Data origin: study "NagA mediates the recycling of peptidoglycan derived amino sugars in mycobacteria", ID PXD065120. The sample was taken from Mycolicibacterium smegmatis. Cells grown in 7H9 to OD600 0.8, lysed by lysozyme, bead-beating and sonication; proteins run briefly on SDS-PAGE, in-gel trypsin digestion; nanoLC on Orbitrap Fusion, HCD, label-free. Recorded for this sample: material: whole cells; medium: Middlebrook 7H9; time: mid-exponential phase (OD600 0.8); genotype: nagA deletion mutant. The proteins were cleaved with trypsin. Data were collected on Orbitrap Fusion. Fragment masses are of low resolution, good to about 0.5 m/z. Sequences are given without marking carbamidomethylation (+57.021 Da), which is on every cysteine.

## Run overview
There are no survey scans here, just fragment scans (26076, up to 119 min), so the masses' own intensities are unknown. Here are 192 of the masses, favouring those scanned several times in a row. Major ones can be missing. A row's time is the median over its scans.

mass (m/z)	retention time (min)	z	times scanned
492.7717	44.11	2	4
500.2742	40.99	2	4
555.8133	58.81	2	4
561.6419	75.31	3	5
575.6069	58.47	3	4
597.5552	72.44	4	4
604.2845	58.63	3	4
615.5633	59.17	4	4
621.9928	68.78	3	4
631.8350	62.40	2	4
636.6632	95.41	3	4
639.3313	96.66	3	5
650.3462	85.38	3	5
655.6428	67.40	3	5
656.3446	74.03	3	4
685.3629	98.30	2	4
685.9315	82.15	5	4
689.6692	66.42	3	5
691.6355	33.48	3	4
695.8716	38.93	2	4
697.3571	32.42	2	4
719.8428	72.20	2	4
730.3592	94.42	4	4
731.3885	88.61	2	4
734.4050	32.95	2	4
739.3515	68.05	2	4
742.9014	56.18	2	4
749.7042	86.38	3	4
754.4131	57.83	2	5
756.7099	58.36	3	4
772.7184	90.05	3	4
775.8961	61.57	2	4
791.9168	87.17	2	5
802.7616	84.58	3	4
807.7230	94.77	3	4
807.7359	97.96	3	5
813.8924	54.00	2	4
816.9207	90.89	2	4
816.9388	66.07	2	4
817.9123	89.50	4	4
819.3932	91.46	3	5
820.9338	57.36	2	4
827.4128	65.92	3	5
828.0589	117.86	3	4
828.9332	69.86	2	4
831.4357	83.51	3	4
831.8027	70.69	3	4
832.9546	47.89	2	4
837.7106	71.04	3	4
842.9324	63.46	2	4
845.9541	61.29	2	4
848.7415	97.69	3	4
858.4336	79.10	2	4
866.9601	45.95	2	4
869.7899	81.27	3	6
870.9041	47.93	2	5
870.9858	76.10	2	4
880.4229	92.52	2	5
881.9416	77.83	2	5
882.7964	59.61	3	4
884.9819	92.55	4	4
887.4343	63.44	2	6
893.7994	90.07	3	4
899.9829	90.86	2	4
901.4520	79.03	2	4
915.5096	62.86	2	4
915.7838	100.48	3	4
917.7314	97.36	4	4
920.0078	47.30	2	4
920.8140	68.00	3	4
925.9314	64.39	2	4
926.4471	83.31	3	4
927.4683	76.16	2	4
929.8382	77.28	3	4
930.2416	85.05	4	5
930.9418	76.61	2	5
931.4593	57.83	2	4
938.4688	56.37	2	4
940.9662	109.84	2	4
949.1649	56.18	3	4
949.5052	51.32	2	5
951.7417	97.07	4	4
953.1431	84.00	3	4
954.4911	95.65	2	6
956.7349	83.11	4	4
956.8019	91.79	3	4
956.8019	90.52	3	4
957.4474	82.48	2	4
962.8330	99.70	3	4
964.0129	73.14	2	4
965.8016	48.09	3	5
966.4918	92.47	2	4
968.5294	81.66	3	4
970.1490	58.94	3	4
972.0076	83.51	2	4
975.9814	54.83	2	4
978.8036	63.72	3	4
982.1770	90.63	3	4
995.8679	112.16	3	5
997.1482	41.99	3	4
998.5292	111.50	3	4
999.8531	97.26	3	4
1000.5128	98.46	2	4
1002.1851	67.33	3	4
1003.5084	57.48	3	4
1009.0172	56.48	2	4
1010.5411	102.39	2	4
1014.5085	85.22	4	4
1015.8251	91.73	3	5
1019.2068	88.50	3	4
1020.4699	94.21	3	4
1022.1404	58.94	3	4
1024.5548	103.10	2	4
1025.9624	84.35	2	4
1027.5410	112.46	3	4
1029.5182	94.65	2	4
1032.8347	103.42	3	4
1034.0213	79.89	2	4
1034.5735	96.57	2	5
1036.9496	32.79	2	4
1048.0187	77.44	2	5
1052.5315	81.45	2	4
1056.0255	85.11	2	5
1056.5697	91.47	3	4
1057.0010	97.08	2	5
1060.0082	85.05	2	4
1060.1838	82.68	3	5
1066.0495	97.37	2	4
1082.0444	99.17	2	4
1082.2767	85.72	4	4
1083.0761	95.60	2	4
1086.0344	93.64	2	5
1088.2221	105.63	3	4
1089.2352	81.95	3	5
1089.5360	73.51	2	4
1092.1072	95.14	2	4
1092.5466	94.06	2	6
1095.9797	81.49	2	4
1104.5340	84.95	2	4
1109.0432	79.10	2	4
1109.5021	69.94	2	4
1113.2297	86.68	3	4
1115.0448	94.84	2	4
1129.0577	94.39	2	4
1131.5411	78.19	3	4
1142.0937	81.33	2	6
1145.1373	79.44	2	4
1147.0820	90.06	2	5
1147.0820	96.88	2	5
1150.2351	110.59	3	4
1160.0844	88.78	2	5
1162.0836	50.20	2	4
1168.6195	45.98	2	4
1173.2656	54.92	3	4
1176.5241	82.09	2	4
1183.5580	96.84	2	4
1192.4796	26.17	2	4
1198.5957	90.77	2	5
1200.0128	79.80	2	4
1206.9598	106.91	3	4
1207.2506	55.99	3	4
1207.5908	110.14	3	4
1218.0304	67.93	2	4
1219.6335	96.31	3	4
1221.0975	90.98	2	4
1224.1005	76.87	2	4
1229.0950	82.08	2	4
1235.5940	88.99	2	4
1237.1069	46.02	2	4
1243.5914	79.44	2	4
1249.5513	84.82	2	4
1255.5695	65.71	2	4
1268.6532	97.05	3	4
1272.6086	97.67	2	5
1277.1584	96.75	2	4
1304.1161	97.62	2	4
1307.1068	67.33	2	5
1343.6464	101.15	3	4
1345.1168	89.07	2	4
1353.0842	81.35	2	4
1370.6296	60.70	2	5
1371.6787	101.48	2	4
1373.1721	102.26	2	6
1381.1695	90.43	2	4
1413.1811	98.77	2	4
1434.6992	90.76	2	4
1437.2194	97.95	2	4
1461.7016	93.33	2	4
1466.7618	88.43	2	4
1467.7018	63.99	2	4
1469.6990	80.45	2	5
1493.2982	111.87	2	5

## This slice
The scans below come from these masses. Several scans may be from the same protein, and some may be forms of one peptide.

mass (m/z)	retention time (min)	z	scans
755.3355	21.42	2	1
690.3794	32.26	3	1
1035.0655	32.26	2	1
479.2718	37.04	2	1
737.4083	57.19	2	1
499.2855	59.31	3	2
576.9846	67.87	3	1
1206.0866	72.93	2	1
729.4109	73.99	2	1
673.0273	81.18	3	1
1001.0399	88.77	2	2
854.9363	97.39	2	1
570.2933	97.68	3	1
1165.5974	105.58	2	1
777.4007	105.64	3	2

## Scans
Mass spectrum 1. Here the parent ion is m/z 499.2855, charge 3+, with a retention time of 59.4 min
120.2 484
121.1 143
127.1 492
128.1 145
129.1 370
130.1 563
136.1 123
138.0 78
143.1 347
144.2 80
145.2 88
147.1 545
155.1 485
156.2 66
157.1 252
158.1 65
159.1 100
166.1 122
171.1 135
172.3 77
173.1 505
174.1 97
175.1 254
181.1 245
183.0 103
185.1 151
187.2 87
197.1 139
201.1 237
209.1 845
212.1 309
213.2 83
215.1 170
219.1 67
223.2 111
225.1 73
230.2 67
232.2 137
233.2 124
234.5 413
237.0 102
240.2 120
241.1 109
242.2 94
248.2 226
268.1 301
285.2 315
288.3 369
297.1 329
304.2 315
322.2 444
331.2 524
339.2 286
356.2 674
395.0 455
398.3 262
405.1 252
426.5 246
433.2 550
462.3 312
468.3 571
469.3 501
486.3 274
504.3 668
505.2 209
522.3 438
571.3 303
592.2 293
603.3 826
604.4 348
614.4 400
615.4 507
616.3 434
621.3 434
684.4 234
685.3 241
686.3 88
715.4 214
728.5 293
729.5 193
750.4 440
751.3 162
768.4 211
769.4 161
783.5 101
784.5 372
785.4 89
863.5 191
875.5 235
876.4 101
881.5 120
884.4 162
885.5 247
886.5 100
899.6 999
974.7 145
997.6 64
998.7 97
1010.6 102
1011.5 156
Proposed peptide: EAIHAVFLFHAIK (confidence 99%)
Peaks accounted for:
147.1	y1
331.2	y3
468.3	y4
615.4	y5
728.5	y6
875.5	y7
974.7	y8
592.2	y10^2+
395.0	y10^3+
684.4	y12^2+
201.1	b2
522.3	b5
621.3	b6
768.4	b7
881.5	b8
129.1	y1-H2O
183.0	b2-H2O
504.3	b5-H2O
863.5	b8-H2O
1010.6	b9-H2O
173.1	a2
120.2	imm F
505.2	b5-H2O isotope
876.4	y7 isotope

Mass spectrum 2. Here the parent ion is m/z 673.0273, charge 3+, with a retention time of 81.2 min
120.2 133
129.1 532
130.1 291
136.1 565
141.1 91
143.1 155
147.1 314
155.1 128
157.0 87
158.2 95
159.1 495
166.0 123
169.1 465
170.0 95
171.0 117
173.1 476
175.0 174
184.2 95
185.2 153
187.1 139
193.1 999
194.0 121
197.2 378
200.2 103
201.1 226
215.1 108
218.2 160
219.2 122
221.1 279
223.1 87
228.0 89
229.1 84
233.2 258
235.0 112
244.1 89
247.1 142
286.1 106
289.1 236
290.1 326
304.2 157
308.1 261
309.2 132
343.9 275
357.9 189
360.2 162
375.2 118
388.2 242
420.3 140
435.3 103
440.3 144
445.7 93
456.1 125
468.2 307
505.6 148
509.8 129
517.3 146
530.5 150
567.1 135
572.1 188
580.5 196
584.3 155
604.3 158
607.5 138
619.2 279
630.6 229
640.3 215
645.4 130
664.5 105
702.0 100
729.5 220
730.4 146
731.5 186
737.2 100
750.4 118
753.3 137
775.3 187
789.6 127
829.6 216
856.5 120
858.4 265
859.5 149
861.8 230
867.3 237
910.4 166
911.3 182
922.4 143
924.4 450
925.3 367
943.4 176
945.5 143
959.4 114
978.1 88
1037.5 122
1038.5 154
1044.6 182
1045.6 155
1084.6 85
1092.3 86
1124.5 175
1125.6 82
Proposed peptide: VPVM[Oxidation]IDSSKWEVIEAGLK (confidence 99%)
Peaks accounted for:
147.1	y1
388.2	y4
517.3	y5
729.5	y7
858.4	y8
1044.6	y9
731.5	y13^2+
861.8	y15^2+
911.3	y16^2+
197.2	b2
580.5	b10^2+
129.1	y1-H2O
169.1	a2
630.6	y11^2+ or y6
159.1	imm W
859.5	y8 isotope

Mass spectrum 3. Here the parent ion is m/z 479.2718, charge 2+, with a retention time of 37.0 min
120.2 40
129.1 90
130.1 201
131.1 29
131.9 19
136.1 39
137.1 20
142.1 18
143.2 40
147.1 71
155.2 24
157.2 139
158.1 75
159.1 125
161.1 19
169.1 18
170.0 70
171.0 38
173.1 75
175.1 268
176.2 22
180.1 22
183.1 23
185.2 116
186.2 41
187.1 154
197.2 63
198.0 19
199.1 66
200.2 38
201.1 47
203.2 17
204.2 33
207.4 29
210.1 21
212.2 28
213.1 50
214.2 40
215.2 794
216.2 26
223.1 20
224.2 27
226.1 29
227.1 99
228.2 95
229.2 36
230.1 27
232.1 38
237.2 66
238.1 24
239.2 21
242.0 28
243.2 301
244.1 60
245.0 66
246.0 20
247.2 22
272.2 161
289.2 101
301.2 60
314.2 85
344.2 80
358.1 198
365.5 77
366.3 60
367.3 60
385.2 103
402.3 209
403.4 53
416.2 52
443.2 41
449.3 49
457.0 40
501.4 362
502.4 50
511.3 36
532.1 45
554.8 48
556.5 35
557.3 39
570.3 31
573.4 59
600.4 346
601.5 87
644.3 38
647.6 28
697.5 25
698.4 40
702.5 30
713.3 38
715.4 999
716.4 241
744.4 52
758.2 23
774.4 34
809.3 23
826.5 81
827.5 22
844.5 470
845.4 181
Proposed peptide: IEDVVLNR (confidence 99%)
Peaks accounted for:
175.1	y1
289.2	y2
402.3	y3
501.4	y4
600.4	y5
715.4	y6
844.5	y7
243.2	b2
358.1	b3
157.2	y1-H2O
272.2	y2-NH3
385.2	y3-NH3
697.5	y6-H2O
698.4	y6-NH3
826.5	y7-H2O
215.2	a2
403.4	y3 isotope
502.4	y4 isotope
601.5	y5 isotope
716.4	y6 isotope
827.5	y7-H2O isotope
845.4	y7 isotope

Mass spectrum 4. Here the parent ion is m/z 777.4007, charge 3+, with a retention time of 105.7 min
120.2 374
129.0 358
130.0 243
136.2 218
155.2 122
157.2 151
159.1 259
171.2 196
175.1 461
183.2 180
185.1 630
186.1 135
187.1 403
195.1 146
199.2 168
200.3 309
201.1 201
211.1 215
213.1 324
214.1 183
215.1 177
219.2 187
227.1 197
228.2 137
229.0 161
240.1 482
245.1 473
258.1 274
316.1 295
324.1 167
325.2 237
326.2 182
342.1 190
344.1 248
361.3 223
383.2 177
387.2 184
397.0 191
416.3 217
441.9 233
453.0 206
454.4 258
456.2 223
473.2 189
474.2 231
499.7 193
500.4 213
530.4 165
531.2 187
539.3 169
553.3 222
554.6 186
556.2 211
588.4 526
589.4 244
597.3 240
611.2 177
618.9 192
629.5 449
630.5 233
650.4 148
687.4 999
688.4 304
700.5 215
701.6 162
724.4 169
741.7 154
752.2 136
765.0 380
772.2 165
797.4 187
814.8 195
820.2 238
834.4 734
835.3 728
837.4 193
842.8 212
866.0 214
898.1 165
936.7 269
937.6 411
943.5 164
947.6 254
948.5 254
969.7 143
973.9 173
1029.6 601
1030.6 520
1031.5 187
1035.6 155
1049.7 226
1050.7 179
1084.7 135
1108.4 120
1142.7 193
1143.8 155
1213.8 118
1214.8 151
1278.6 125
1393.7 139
Proposed peptide: LSGLEPLNIDEDSLFVNIGER (confidence 99%)
Peaks accounted for:
175.1	y1
361.3	y3
474.2	y4
588.4	y5
687.4	y6
834.4	y7
947.6	y8
1278.6	y11
1393.7	y12
258.1	b3
500.4	b5
597.3	b6
937.6	b9
183.2	b2-H2O
240.1	b3-H2O
120.2	imm F
589.4	y5 isotope
688.4	y6 isotope

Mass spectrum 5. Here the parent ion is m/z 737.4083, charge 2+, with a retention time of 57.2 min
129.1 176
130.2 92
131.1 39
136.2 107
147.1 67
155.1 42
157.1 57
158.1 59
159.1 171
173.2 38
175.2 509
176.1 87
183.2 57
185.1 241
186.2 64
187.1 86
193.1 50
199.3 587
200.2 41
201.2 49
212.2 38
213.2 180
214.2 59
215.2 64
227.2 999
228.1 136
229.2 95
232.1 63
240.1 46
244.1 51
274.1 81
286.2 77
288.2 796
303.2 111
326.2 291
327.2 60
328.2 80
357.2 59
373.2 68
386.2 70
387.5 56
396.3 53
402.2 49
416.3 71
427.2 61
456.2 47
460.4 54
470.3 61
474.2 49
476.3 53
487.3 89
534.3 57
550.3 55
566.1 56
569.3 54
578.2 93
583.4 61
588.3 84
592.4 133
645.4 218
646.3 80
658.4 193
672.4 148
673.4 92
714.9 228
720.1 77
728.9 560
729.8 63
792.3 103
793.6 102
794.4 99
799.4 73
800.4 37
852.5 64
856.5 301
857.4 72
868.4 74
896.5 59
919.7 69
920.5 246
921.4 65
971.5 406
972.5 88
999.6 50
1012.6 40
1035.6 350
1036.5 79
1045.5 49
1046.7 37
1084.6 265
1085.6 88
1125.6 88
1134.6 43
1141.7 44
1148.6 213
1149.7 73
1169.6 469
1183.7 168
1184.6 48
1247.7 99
Proposed peptide: ILVIDGAM[Oxidation]GTAIQR (confidence 99%)
Peaks accounted for:
175.2	y1
303.2	y2
416.3	y3
487.3	y4
588.3	y5
645.4	y6
920.5	y9
1035.6	y10
1148.6	y11
1247.7	y12
227.2	b2
326.2	b3
157.1	y1-H2O
158.1	y1-NH3
286.2	y2-NH3
470.3	y4-NH3
868.4	b9-H2O
199.3	a2
583.4	a6
728.9	precursor-H2O^2+
646.3	y6 isotope
921.4	y9 isotope
1036.5	y10 isotope
1149.7	y11 isotope

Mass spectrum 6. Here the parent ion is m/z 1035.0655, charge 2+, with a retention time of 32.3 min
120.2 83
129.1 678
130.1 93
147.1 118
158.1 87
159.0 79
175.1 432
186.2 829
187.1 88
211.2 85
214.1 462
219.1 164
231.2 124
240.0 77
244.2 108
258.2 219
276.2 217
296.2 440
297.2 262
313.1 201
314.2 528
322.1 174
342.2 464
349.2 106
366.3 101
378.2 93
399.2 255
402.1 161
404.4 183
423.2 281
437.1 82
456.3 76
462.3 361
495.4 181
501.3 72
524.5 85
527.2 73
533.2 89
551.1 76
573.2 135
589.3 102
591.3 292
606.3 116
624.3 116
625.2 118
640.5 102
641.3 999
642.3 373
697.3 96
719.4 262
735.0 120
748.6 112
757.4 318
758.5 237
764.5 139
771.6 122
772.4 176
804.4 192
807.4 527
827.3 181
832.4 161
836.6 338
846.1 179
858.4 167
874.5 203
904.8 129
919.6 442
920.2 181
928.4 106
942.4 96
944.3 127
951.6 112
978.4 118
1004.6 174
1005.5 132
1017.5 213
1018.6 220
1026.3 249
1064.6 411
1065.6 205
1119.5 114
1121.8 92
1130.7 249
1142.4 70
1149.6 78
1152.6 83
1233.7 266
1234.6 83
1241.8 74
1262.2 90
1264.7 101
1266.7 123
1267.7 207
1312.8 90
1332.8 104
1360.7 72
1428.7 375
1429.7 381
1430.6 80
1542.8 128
Proposed peptide: NVQGKPIVNSISLKEGEEK (confidence 99%)
Peaks accounted for:
147.1	y1
276.2	y2
462.3	y4
591.3	y5
719.4	y6
832.4	y7
919.6	y8
1119.5	y10
1233.7	y11
1332.8	y12
1542.8	y14
978.4	y18^2+
214.1	b2
342.2	b3
399.2	b4
527.2	b5
624.3	b6
836.6	b8
129.1	y1-H2O
258.2	y2-H2O
1428.7	y13-NH3
606.3	b6-H2O
186.2	a2
314.2	a3
1026.3	precursor-H2O^2+
1234.6	y11 isotope
1429.7	y13-NH3 isotope

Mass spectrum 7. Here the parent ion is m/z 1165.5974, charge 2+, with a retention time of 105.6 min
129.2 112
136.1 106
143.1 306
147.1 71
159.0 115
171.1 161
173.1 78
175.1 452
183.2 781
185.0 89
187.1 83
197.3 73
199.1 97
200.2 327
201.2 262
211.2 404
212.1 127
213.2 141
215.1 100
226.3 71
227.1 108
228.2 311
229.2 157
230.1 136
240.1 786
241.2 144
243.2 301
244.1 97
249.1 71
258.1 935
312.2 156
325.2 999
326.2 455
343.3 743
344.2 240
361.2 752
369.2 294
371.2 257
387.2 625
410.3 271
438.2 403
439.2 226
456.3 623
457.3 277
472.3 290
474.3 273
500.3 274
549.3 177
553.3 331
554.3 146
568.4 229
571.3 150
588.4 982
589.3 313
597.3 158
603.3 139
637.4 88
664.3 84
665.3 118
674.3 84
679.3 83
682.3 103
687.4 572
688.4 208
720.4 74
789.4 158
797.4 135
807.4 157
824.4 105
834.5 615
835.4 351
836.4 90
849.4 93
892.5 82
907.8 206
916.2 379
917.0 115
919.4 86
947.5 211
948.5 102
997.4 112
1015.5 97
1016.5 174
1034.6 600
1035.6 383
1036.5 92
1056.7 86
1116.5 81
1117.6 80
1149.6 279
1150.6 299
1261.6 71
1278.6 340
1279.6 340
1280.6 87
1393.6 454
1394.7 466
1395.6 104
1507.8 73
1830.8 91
Same neutral mass as scan 4, at another charge and at about the same time. The peaks in common include scan 4's y3, y4, y5, y6, y7, y8, y11 and y12.
Proposed peptide: LSGLEPLNIDEDSLFVNIGER (confidence 99%)
Peaks accounted for:
175.1	y1
361.2	y3
474.3	y4
588.4	y5
687.4	y6
834.5	y7
947.5	y8
1034.6	y9
1149.6	y10
1278.6	y11
1393.6	y12
1830.8	y16
916.2	y16^2+
258.1	b3
371.2	b4
500.3	b5
597.3	b6
824.4	b8
456.3	y4-H2O
571.3	y5-NH3
1016.5	y9-H2O
1261.6	y11-NH3
1056.7	y19-H2O^2+
183.2	b2-H2O
240.1	b3-H2O
807.4	b8-NH3
919.4	b9-H2O
173.1	a2
472.3	a5
589.3	y5 isotope
688.4	y6 isotope
835.4	y7 isotope
948.5	y8 isotope
1035.6	y9 isotope
1279.6	y11 isotope
1394.7	y12 isotope

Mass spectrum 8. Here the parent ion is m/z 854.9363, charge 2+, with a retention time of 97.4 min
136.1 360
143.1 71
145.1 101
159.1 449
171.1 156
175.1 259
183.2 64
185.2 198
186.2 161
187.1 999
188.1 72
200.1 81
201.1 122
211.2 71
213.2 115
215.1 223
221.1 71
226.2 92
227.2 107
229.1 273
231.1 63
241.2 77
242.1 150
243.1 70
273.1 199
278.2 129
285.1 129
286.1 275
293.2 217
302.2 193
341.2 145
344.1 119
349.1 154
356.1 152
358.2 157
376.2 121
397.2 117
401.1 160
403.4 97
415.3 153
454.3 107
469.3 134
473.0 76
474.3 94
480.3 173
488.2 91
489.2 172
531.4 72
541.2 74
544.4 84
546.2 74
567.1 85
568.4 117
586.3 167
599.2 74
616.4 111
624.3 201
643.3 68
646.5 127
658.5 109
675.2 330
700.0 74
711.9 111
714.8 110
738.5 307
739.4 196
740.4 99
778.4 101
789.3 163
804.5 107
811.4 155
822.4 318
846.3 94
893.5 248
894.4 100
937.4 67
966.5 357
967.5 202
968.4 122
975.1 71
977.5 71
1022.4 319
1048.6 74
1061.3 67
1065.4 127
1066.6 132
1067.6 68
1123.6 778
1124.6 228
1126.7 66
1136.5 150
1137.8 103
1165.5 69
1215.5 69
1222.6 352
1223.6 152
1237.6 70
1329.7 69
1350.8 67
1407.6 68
Proposed peptide: TLSGQVTEAFWNSIR (confidence 99%)
Peaks accounted for:
175.1	y1
489.2	y4
675.2	y5
822.4	y6
893.5	y7
1022.4	y8
1123.6	y9
1222.6	y10
1350.8	y11
1407.6	y12
804.5	y14^2+
215.1	b2
302.2	b3
586.3	b6
358.2	y3-NH3
341.2	b4-H2O
469.3	b5-H2O
568.4	b6-H2O
187.1	a2
159.1	imm W
894.4	y7 isotope
1124.6	y9 isotope
1223.6	y10 isotope

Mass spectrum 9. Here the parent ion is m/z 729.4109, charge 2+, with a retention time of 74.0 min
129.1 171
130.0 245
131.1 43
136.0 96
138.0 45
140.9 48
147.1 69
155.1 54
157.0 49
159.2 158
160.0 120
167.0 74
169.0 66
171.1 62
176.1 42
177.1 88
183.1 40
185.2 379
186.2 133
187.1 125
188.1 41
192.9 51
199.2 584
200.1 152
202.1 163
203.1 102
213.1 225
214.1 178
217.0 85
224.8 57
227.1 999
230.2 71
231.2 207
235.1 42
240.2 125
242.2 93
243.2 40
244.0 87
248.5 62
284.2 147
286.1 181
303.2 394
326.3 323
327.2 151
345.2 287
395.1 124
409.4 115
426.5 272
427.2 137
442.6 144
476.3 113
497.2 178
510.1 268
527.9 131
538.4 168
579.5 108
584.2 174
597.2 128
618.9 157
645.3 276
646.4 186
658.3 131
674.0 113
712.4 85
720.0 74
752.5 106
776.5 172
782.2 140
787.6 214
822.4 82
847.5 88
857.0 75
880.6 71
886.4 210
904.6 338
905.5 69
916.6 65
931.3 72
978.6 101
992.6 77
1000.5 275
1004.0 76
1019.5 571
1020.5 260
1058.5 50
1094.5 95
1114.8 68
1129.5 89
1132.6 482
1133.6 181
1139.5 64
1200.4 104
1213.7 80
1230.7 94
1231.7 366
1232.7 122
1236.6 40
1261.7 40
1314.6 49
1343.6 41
Compared with scan 5, this peptide measures about 15.99 Da lighter. The peaks in common include scan 5's b2, b3, y2 and y6. Shifted by that mass: that scan's y9 to 904.6, y10 to 1019.5, y11 to 1132.6, y12 to 1231.7.
Proposed peptide: ILVIDGAMGTAIQR (confidence 99%)
Peaks accounted for:
303.2	y2
645.3	y6
776.5	y7
847.5	y8
904.6	y9
1019.5	y10
1132.6	y11
1231.7	y12
227.1	b2
326.3	b3
286.1	y2-NH3
1213.7	y12-H2O
199.2	a2
905.5	y9 isotope
1020.5	y10 isotope
1133.6	y11 isotope
1232.7	y12 isotope

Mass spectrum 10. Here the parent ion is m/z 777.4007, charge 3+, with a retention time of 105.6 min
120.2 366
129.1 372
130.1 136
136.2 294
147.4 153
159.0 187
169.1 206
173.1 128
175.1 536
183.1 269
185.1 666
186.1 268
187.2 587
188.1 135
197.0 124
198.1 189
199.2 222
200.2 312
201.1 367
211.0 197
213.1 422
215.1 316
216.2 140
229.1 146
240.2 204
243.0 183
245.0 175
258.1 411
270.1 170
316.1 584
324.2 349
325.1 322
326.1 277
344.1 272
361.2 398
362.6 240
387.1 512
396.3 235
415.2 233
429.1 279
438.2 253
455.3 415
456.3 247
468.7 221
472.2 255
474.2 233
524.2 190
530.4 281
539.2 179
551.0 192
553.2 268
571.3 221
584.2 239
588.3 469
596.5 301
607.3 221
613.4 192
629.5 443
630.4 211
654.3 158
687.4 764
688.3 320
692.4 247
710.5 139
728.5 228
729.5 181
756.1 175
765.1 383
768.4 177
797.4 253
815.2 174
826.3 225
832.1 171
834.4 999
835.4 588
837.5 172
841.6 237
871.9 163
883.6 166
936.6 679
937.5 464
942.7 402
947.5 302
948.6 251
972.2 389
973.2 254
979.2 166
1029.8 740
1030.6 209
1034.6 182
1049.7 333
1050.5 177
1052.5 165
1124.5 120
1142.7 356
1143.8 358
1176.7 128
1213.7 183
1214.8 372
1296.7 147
The same precursor as scan 4 and at about the same time. Recurring here: that scan's b3, y1, y3, y4, y5, y6, y7 and y8.
Proposed peptide: LSGLEPLNIDEDSLFVNIGER (confidence 99%)
Peaks accounted for:
175.1	y1
361.2	y3
474.2	y4
588.3	y5
687.4	y6
834.4	y7
947.5	y8
1034.6	y9
201.1	b2
258.1	b3
710.5	b7
1052.5	b10
1296.7	b12
871.9	b16^2+
571.3	y5-NH3
183.1	b2-H2O
240.2	b3-H2O
173.1	a2
472.2	a5
344.1	y3-NH3 or y6^2+
692.4	b7-H2O or b13^2+
120.2	imm F
688.3	y6 isotope
835.4	y7 isotope

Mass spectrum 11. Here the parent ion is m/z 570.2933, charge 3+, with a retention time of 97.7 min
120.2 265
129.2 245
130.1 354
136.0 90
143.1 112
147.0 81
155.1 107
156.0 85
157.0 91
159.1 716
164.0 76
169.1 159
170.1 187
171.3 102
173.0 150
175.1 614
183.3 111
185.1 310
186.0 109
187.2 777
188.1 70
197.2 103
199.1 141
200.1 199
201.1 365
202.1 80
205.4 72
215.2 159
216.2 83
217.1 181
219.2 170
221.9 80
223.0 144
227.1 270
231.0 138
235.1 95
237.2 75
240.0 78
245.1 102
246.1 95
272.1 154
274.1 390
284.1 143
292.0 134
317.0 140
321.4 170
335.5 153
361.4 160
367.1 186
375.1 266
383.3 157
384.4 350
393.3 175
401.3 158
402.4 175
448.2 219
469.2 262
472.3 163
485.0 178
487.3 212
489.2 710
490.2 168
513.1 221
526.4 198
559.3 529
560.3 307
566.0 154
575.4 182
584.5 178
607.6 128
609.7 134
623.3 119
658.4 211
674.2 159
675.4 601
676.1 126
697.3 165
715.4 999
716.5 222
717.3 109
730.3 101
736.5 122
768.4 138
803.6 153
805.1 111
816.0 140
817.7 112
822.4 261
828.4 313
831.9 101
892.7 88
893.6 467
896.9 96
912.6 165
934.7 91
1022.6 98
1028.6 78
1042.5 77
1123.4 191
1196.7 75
Same neutral mass as scan 8, in a different charge state and at about the same time. The peaks in common include that scan's b2, y1, y4, y5, y6, y7, y8 and y9.
Proposed peptide: TLSGQVTEAFWNSIR (confidence 99%)
Peaks accounted for:
175.1	y1
375.1	y3
489.2	y4
675.4	y5
822.4	y6
893.6	y7
1022.6	y8
1123.4	y9
215.2	b2
487.3	b5
472.3	y4-NH3
197.2	b2-H2O
284.1	b3-H2O
187.2	a2
274.1	a3
120.2	imm F
159.1	imm W
490.2	y4 isotope

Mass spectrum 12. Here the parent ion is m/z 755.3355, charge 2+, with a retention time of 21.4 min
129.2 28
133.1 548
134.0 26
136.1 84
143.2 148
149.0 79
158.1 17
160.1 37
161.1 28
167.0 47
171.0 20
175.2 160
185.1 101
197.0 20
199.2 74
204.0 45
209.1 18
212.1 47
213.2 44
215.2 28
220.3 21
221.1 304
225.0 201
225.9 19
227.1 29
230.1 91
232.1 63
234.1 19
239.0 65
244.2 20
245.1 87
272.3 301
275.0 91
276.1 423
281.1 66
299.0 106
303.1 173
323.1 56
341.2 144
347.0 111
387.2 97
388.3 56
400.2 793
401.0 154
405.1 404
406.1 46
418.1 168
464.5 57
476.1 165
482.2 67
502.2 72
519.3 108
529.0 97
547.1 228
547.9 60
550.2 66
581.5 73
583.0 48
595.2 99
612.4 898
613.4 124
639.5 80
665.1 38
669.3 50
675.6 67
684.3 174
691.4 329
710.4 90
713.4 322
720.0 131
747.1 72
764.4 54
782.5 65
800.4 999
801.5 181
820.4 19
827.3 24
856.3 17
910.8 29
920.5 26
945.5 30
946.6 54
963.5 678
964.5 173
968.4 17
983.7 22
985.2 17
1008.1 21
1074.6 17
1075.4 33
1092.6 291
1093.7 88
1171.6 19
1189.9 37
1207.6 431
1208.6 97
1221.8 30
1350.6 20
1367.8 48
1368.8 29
Proposed peptide: AACDEYSTPDKPR (confidence 99%)
Peaks accounted for:
175.2	y1
272.3	y2
400.2	y3
612.4	y5
713.4	y6
800.4	y7
963.5	y8
1092.6	y9
1207.6	y10
684.3	y11^2+
720.0	y12^2+
143.2	b2
303.1	b3
418.1	b4
547.1	b5
158.1	y1-NH3
782.5	y7-H2O
945.5	y8-H2O
946.6	y8-NH3
1074.6	y9-H2O
1350.6	y11-NH3
275.0	a3
136.1	imm Y
547.9	b5 isotope
613.4	y5 isotope
801.5	y7 isotope
964.5	y8 isotope
1093.7	y9 isotope
1208.6	y10 isotope

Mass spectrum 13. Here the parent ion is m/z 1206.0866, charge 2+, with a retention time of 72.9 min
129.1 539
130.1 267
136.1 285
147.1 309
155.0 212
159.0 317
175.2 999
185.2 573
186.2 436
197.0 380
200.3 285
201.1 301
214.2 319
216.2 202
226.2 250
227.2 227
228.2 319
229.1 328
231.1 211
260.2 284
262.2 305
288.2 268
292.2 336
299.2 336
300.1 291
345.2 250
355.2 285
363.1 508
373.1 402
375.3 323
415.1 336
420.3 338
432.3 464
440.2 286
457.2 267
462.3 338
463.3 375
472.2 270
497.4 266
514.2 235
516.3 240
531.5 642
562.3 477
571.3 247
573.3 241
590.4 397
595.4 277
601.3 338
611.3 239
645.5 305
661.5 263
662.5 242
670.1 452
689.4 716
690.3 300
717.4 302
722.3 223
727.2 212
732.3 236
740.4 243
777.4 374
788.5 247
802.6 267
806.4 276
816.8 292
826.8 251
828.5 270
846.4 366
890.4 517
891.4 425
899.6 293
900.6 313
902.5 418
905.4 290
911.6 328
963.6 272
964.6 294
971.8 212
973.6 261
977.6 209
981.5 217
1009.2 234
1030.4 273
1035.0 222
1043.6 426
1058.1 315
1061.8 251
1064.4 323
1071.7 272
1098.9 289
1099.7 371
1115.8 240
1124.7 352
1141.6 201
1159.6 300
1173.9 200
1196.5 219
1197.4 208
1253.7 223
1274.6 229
Proposed peptide: KYGAAVVVMAFDEQGQADNLER (confidence 99%)
Peaks accounted for:
175.2	y1
531.5	y4
717.4	y6
902.5	y8
1030.4	y9
1159.6	y10
1274.6	y11
911.6	y16^2+
292.2	b2
420.3	b4
590.4	b6
689.4	b7
788.5	b8
1141.6	y10-H2O
573.3	b6-NH3
973.6	b10-NH3
463.3	a5
661.5	a7
136.1	imm Y
690.3	b7 isotope

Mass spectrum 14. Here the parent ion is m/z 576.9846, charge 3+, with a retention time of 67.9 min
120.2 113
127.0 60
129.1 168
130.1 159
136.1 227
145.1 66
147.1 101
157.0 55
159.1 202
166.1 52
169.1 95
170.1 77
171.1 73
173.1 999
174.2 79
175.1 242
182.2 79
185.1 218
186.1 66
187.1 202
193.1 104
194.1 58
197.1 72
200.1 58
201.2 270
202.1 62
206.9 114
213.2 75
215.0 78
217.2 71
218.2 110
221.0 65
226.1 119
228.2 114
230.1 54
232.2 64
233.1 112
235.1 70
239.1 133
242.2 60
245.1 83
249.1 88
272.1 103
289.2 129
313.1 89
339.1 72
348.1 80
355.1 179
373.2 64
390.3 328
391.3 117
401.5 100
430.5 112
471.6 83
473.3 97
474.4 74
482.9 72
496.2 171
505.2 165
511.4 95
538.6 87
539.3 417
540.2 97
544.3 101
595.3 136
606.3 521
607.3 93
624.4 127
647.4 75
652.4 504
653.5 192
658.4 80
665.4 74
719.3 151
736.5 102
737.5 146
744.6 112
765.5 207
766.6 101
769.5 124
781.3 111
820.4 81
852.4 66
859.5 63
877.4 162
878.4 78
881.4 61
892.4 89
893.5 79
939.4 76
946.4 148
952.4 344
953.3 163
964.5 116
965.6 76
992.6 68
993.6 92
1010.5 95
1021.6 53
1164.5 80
Proposed peptide: RWPVIISGTITDASGR (confidence 99%)
Peaks accounted for:
175.1	y1
232.2	y2
390.3	y4
505.2	y5
606.3	y6
719.3	y7
820.4	y8
877.4	y9
964.5	y10
482.9	y10^2+
652.4	b5
765.5	b6
852.4	b7
1010.5	b9
373.2	y4-NH3
992.6	b9-H2O
129.1	a1
624.4	a5
737.5	a6
539.3	b4 or y11^2+
159.1	imm W
391.3	y4 isotope
607.3	y6 isotope
653.5	b5 isotope
766.6	b6 isotope
878.4	y9 isotope
965.6	y10 isotope

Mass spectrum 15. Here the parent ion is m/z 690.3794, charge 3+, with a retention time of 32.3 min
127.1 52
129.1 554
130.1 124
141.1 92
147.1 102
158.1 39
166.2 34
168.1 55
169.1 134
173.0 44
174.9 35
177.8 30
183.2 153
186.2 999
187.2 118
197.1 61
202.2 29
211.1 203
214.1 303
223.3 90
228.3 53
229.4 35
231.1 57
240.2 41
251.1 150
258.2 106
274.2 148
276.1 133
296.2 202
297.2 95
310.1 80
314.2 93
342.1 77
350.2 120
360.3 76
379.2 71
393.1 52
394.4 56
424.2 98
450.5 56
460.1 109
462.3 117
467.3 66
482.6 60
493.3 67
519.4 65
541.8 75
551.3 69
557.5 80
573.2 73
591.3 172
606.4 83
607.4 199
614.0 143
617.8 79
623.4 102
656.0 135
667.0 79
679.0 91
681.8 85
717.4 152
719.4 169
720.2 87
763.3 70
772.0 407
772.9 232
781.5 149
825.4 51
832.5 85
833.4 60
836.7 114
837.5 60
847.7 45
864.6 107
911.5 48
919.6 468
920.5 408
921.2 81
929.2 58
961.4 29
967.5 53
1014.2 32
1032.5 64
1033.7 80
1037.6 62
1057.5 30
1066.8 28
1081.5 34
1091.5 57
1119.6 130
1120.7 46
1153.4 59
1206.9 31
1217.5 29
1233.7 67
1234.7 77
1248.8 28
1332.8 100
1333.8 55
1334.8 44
Same neutral mass as scan 6, in a different charge state and at about the same time. The peaks in common include scan 6's y2, y4, y5, y6, y7, y8, y10 and y11.
Proposed peptide: NVQGKPIVNSISLKEGEEK (confidence 99%)
Peaks accounted for:
147.1	y1
276.1	y2
462.3	y4
591.3	y5
296.2	y5^2+
719.4	y6
832.5	y7
919.6	y8
1032.5	y9
1119.6	y10
1233.7	y11
772.0	y14^2+
864.6	y16^2+
214.1	b2
342.1	b3
1037.6	b10
519.4	b10^2+
129.1	y1-H2O
258.2	y2-H2O
197.1	b2-NH3
606.4	b6-H2O
607.4	b6-NH3
186.2	a2
314.2	a3
1332.8	y12 or b13-H2O
720.2	y6 isotope
1120.7	y10 isotope

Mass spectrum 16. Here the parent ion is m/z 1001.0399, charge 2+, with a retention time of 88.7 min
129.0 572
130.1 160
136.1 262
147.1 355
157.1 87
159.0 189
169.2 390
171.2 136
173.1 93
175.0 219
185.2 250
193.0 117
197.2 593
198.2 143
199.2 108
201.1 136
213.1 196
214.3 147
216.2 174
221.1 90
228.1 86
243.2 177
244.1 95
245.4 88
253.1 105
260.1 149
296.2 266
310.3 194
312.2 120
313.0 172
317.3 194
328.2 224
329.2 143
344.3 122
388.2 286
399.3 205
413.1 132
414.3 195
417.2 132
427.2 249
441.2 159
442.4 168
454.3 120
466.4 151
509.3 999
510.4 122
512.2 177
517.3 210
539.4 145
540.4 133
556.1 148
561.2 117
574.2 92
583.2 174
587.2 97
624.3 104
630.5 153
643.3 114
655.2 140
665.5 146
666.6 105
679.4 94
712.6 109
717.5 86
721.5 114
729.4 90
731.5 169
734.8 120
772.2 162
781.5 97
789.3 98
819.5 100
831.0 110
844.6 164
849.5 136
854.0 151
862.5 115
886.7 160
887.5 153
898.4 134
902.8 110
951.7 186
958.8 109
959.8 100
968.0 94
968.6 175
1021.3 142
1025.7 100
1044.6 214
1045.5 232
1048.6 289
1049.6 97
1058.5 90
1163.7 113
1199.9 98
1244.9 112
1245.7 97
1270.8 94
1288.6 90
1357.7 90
Against scan 2, this peptide measures about 15.99 Da lighter. Recurring here: scan 2's b2, y1, y4, y5, y7, y9 and y13^2+.
Proposed peptide: VPVMIDSSKWEVIEAGLK (confidence 99%)
Peaks accounted for:
147.1	y1
260.1	y2
317.3	y3
388.2	y4
517.3	y5
729.4	y7
1044.6	y9
731.5	y13^2+
951.7	y17^2+
197.2	b2
296.2	b3
427.2	b4
540.4	b5
655.2	b6
129.0	y1-H2O
243.2	y2-NH3
169.2	a2
399.3	a4
630.5	y6 or y11^2+
159.0	imm W

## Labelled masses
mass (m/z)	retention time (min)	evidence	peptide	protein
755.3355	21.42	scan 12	AACDEYSTPDKPR	metH
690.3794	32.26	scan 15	NVQGKPIVNSISLKEGEEK	metH
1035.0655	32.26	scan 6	NVQGKPIVNSISLKEGEEK	metH
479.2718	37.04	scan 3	IEDVVLNR	metH
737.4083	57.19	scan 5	ILVIDGAM[Oxidation]GTAIQR	metH
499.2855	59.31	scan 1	EAIHAVFLFHAIK	metH
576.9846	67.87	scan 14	RWPVIISGTITDASGR	metH
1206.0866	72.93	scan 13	KYGAAVVVMAFDEQGQADNLER	metH
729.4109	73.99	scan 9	ILVIDGAMGTAIQR	metH
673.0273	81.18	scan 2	VPVM[Oxidation]IDSSKWEVIEAGLK	metH
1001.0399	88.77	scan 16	VPVMIDSSKWEVIEAGLK	metH
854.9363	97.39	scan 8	TLSGQVTEAFWNSIR	metH
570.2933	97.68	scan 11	TLSGQVTEAFWNSIR	metH
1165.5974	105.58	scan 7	LSGLEPLNIDEDSLFVNIGER	metH
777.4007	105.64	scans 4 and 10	LSGLEPLNIDEDSLFVNIGER	metH

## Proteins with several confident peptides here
- Scans 1, 2, 3, 4, 5, 6, 7, 8, 9, 10, 11, 12, 13, 14, 15 and 16: 10 peptides of Methionine synthase (metH, A0QZX6). These scans cover residues 29-42, 126-138, 217-247, 353-373, 440-476, 486-507, 588-600 and 627-634 of its 1246 residues.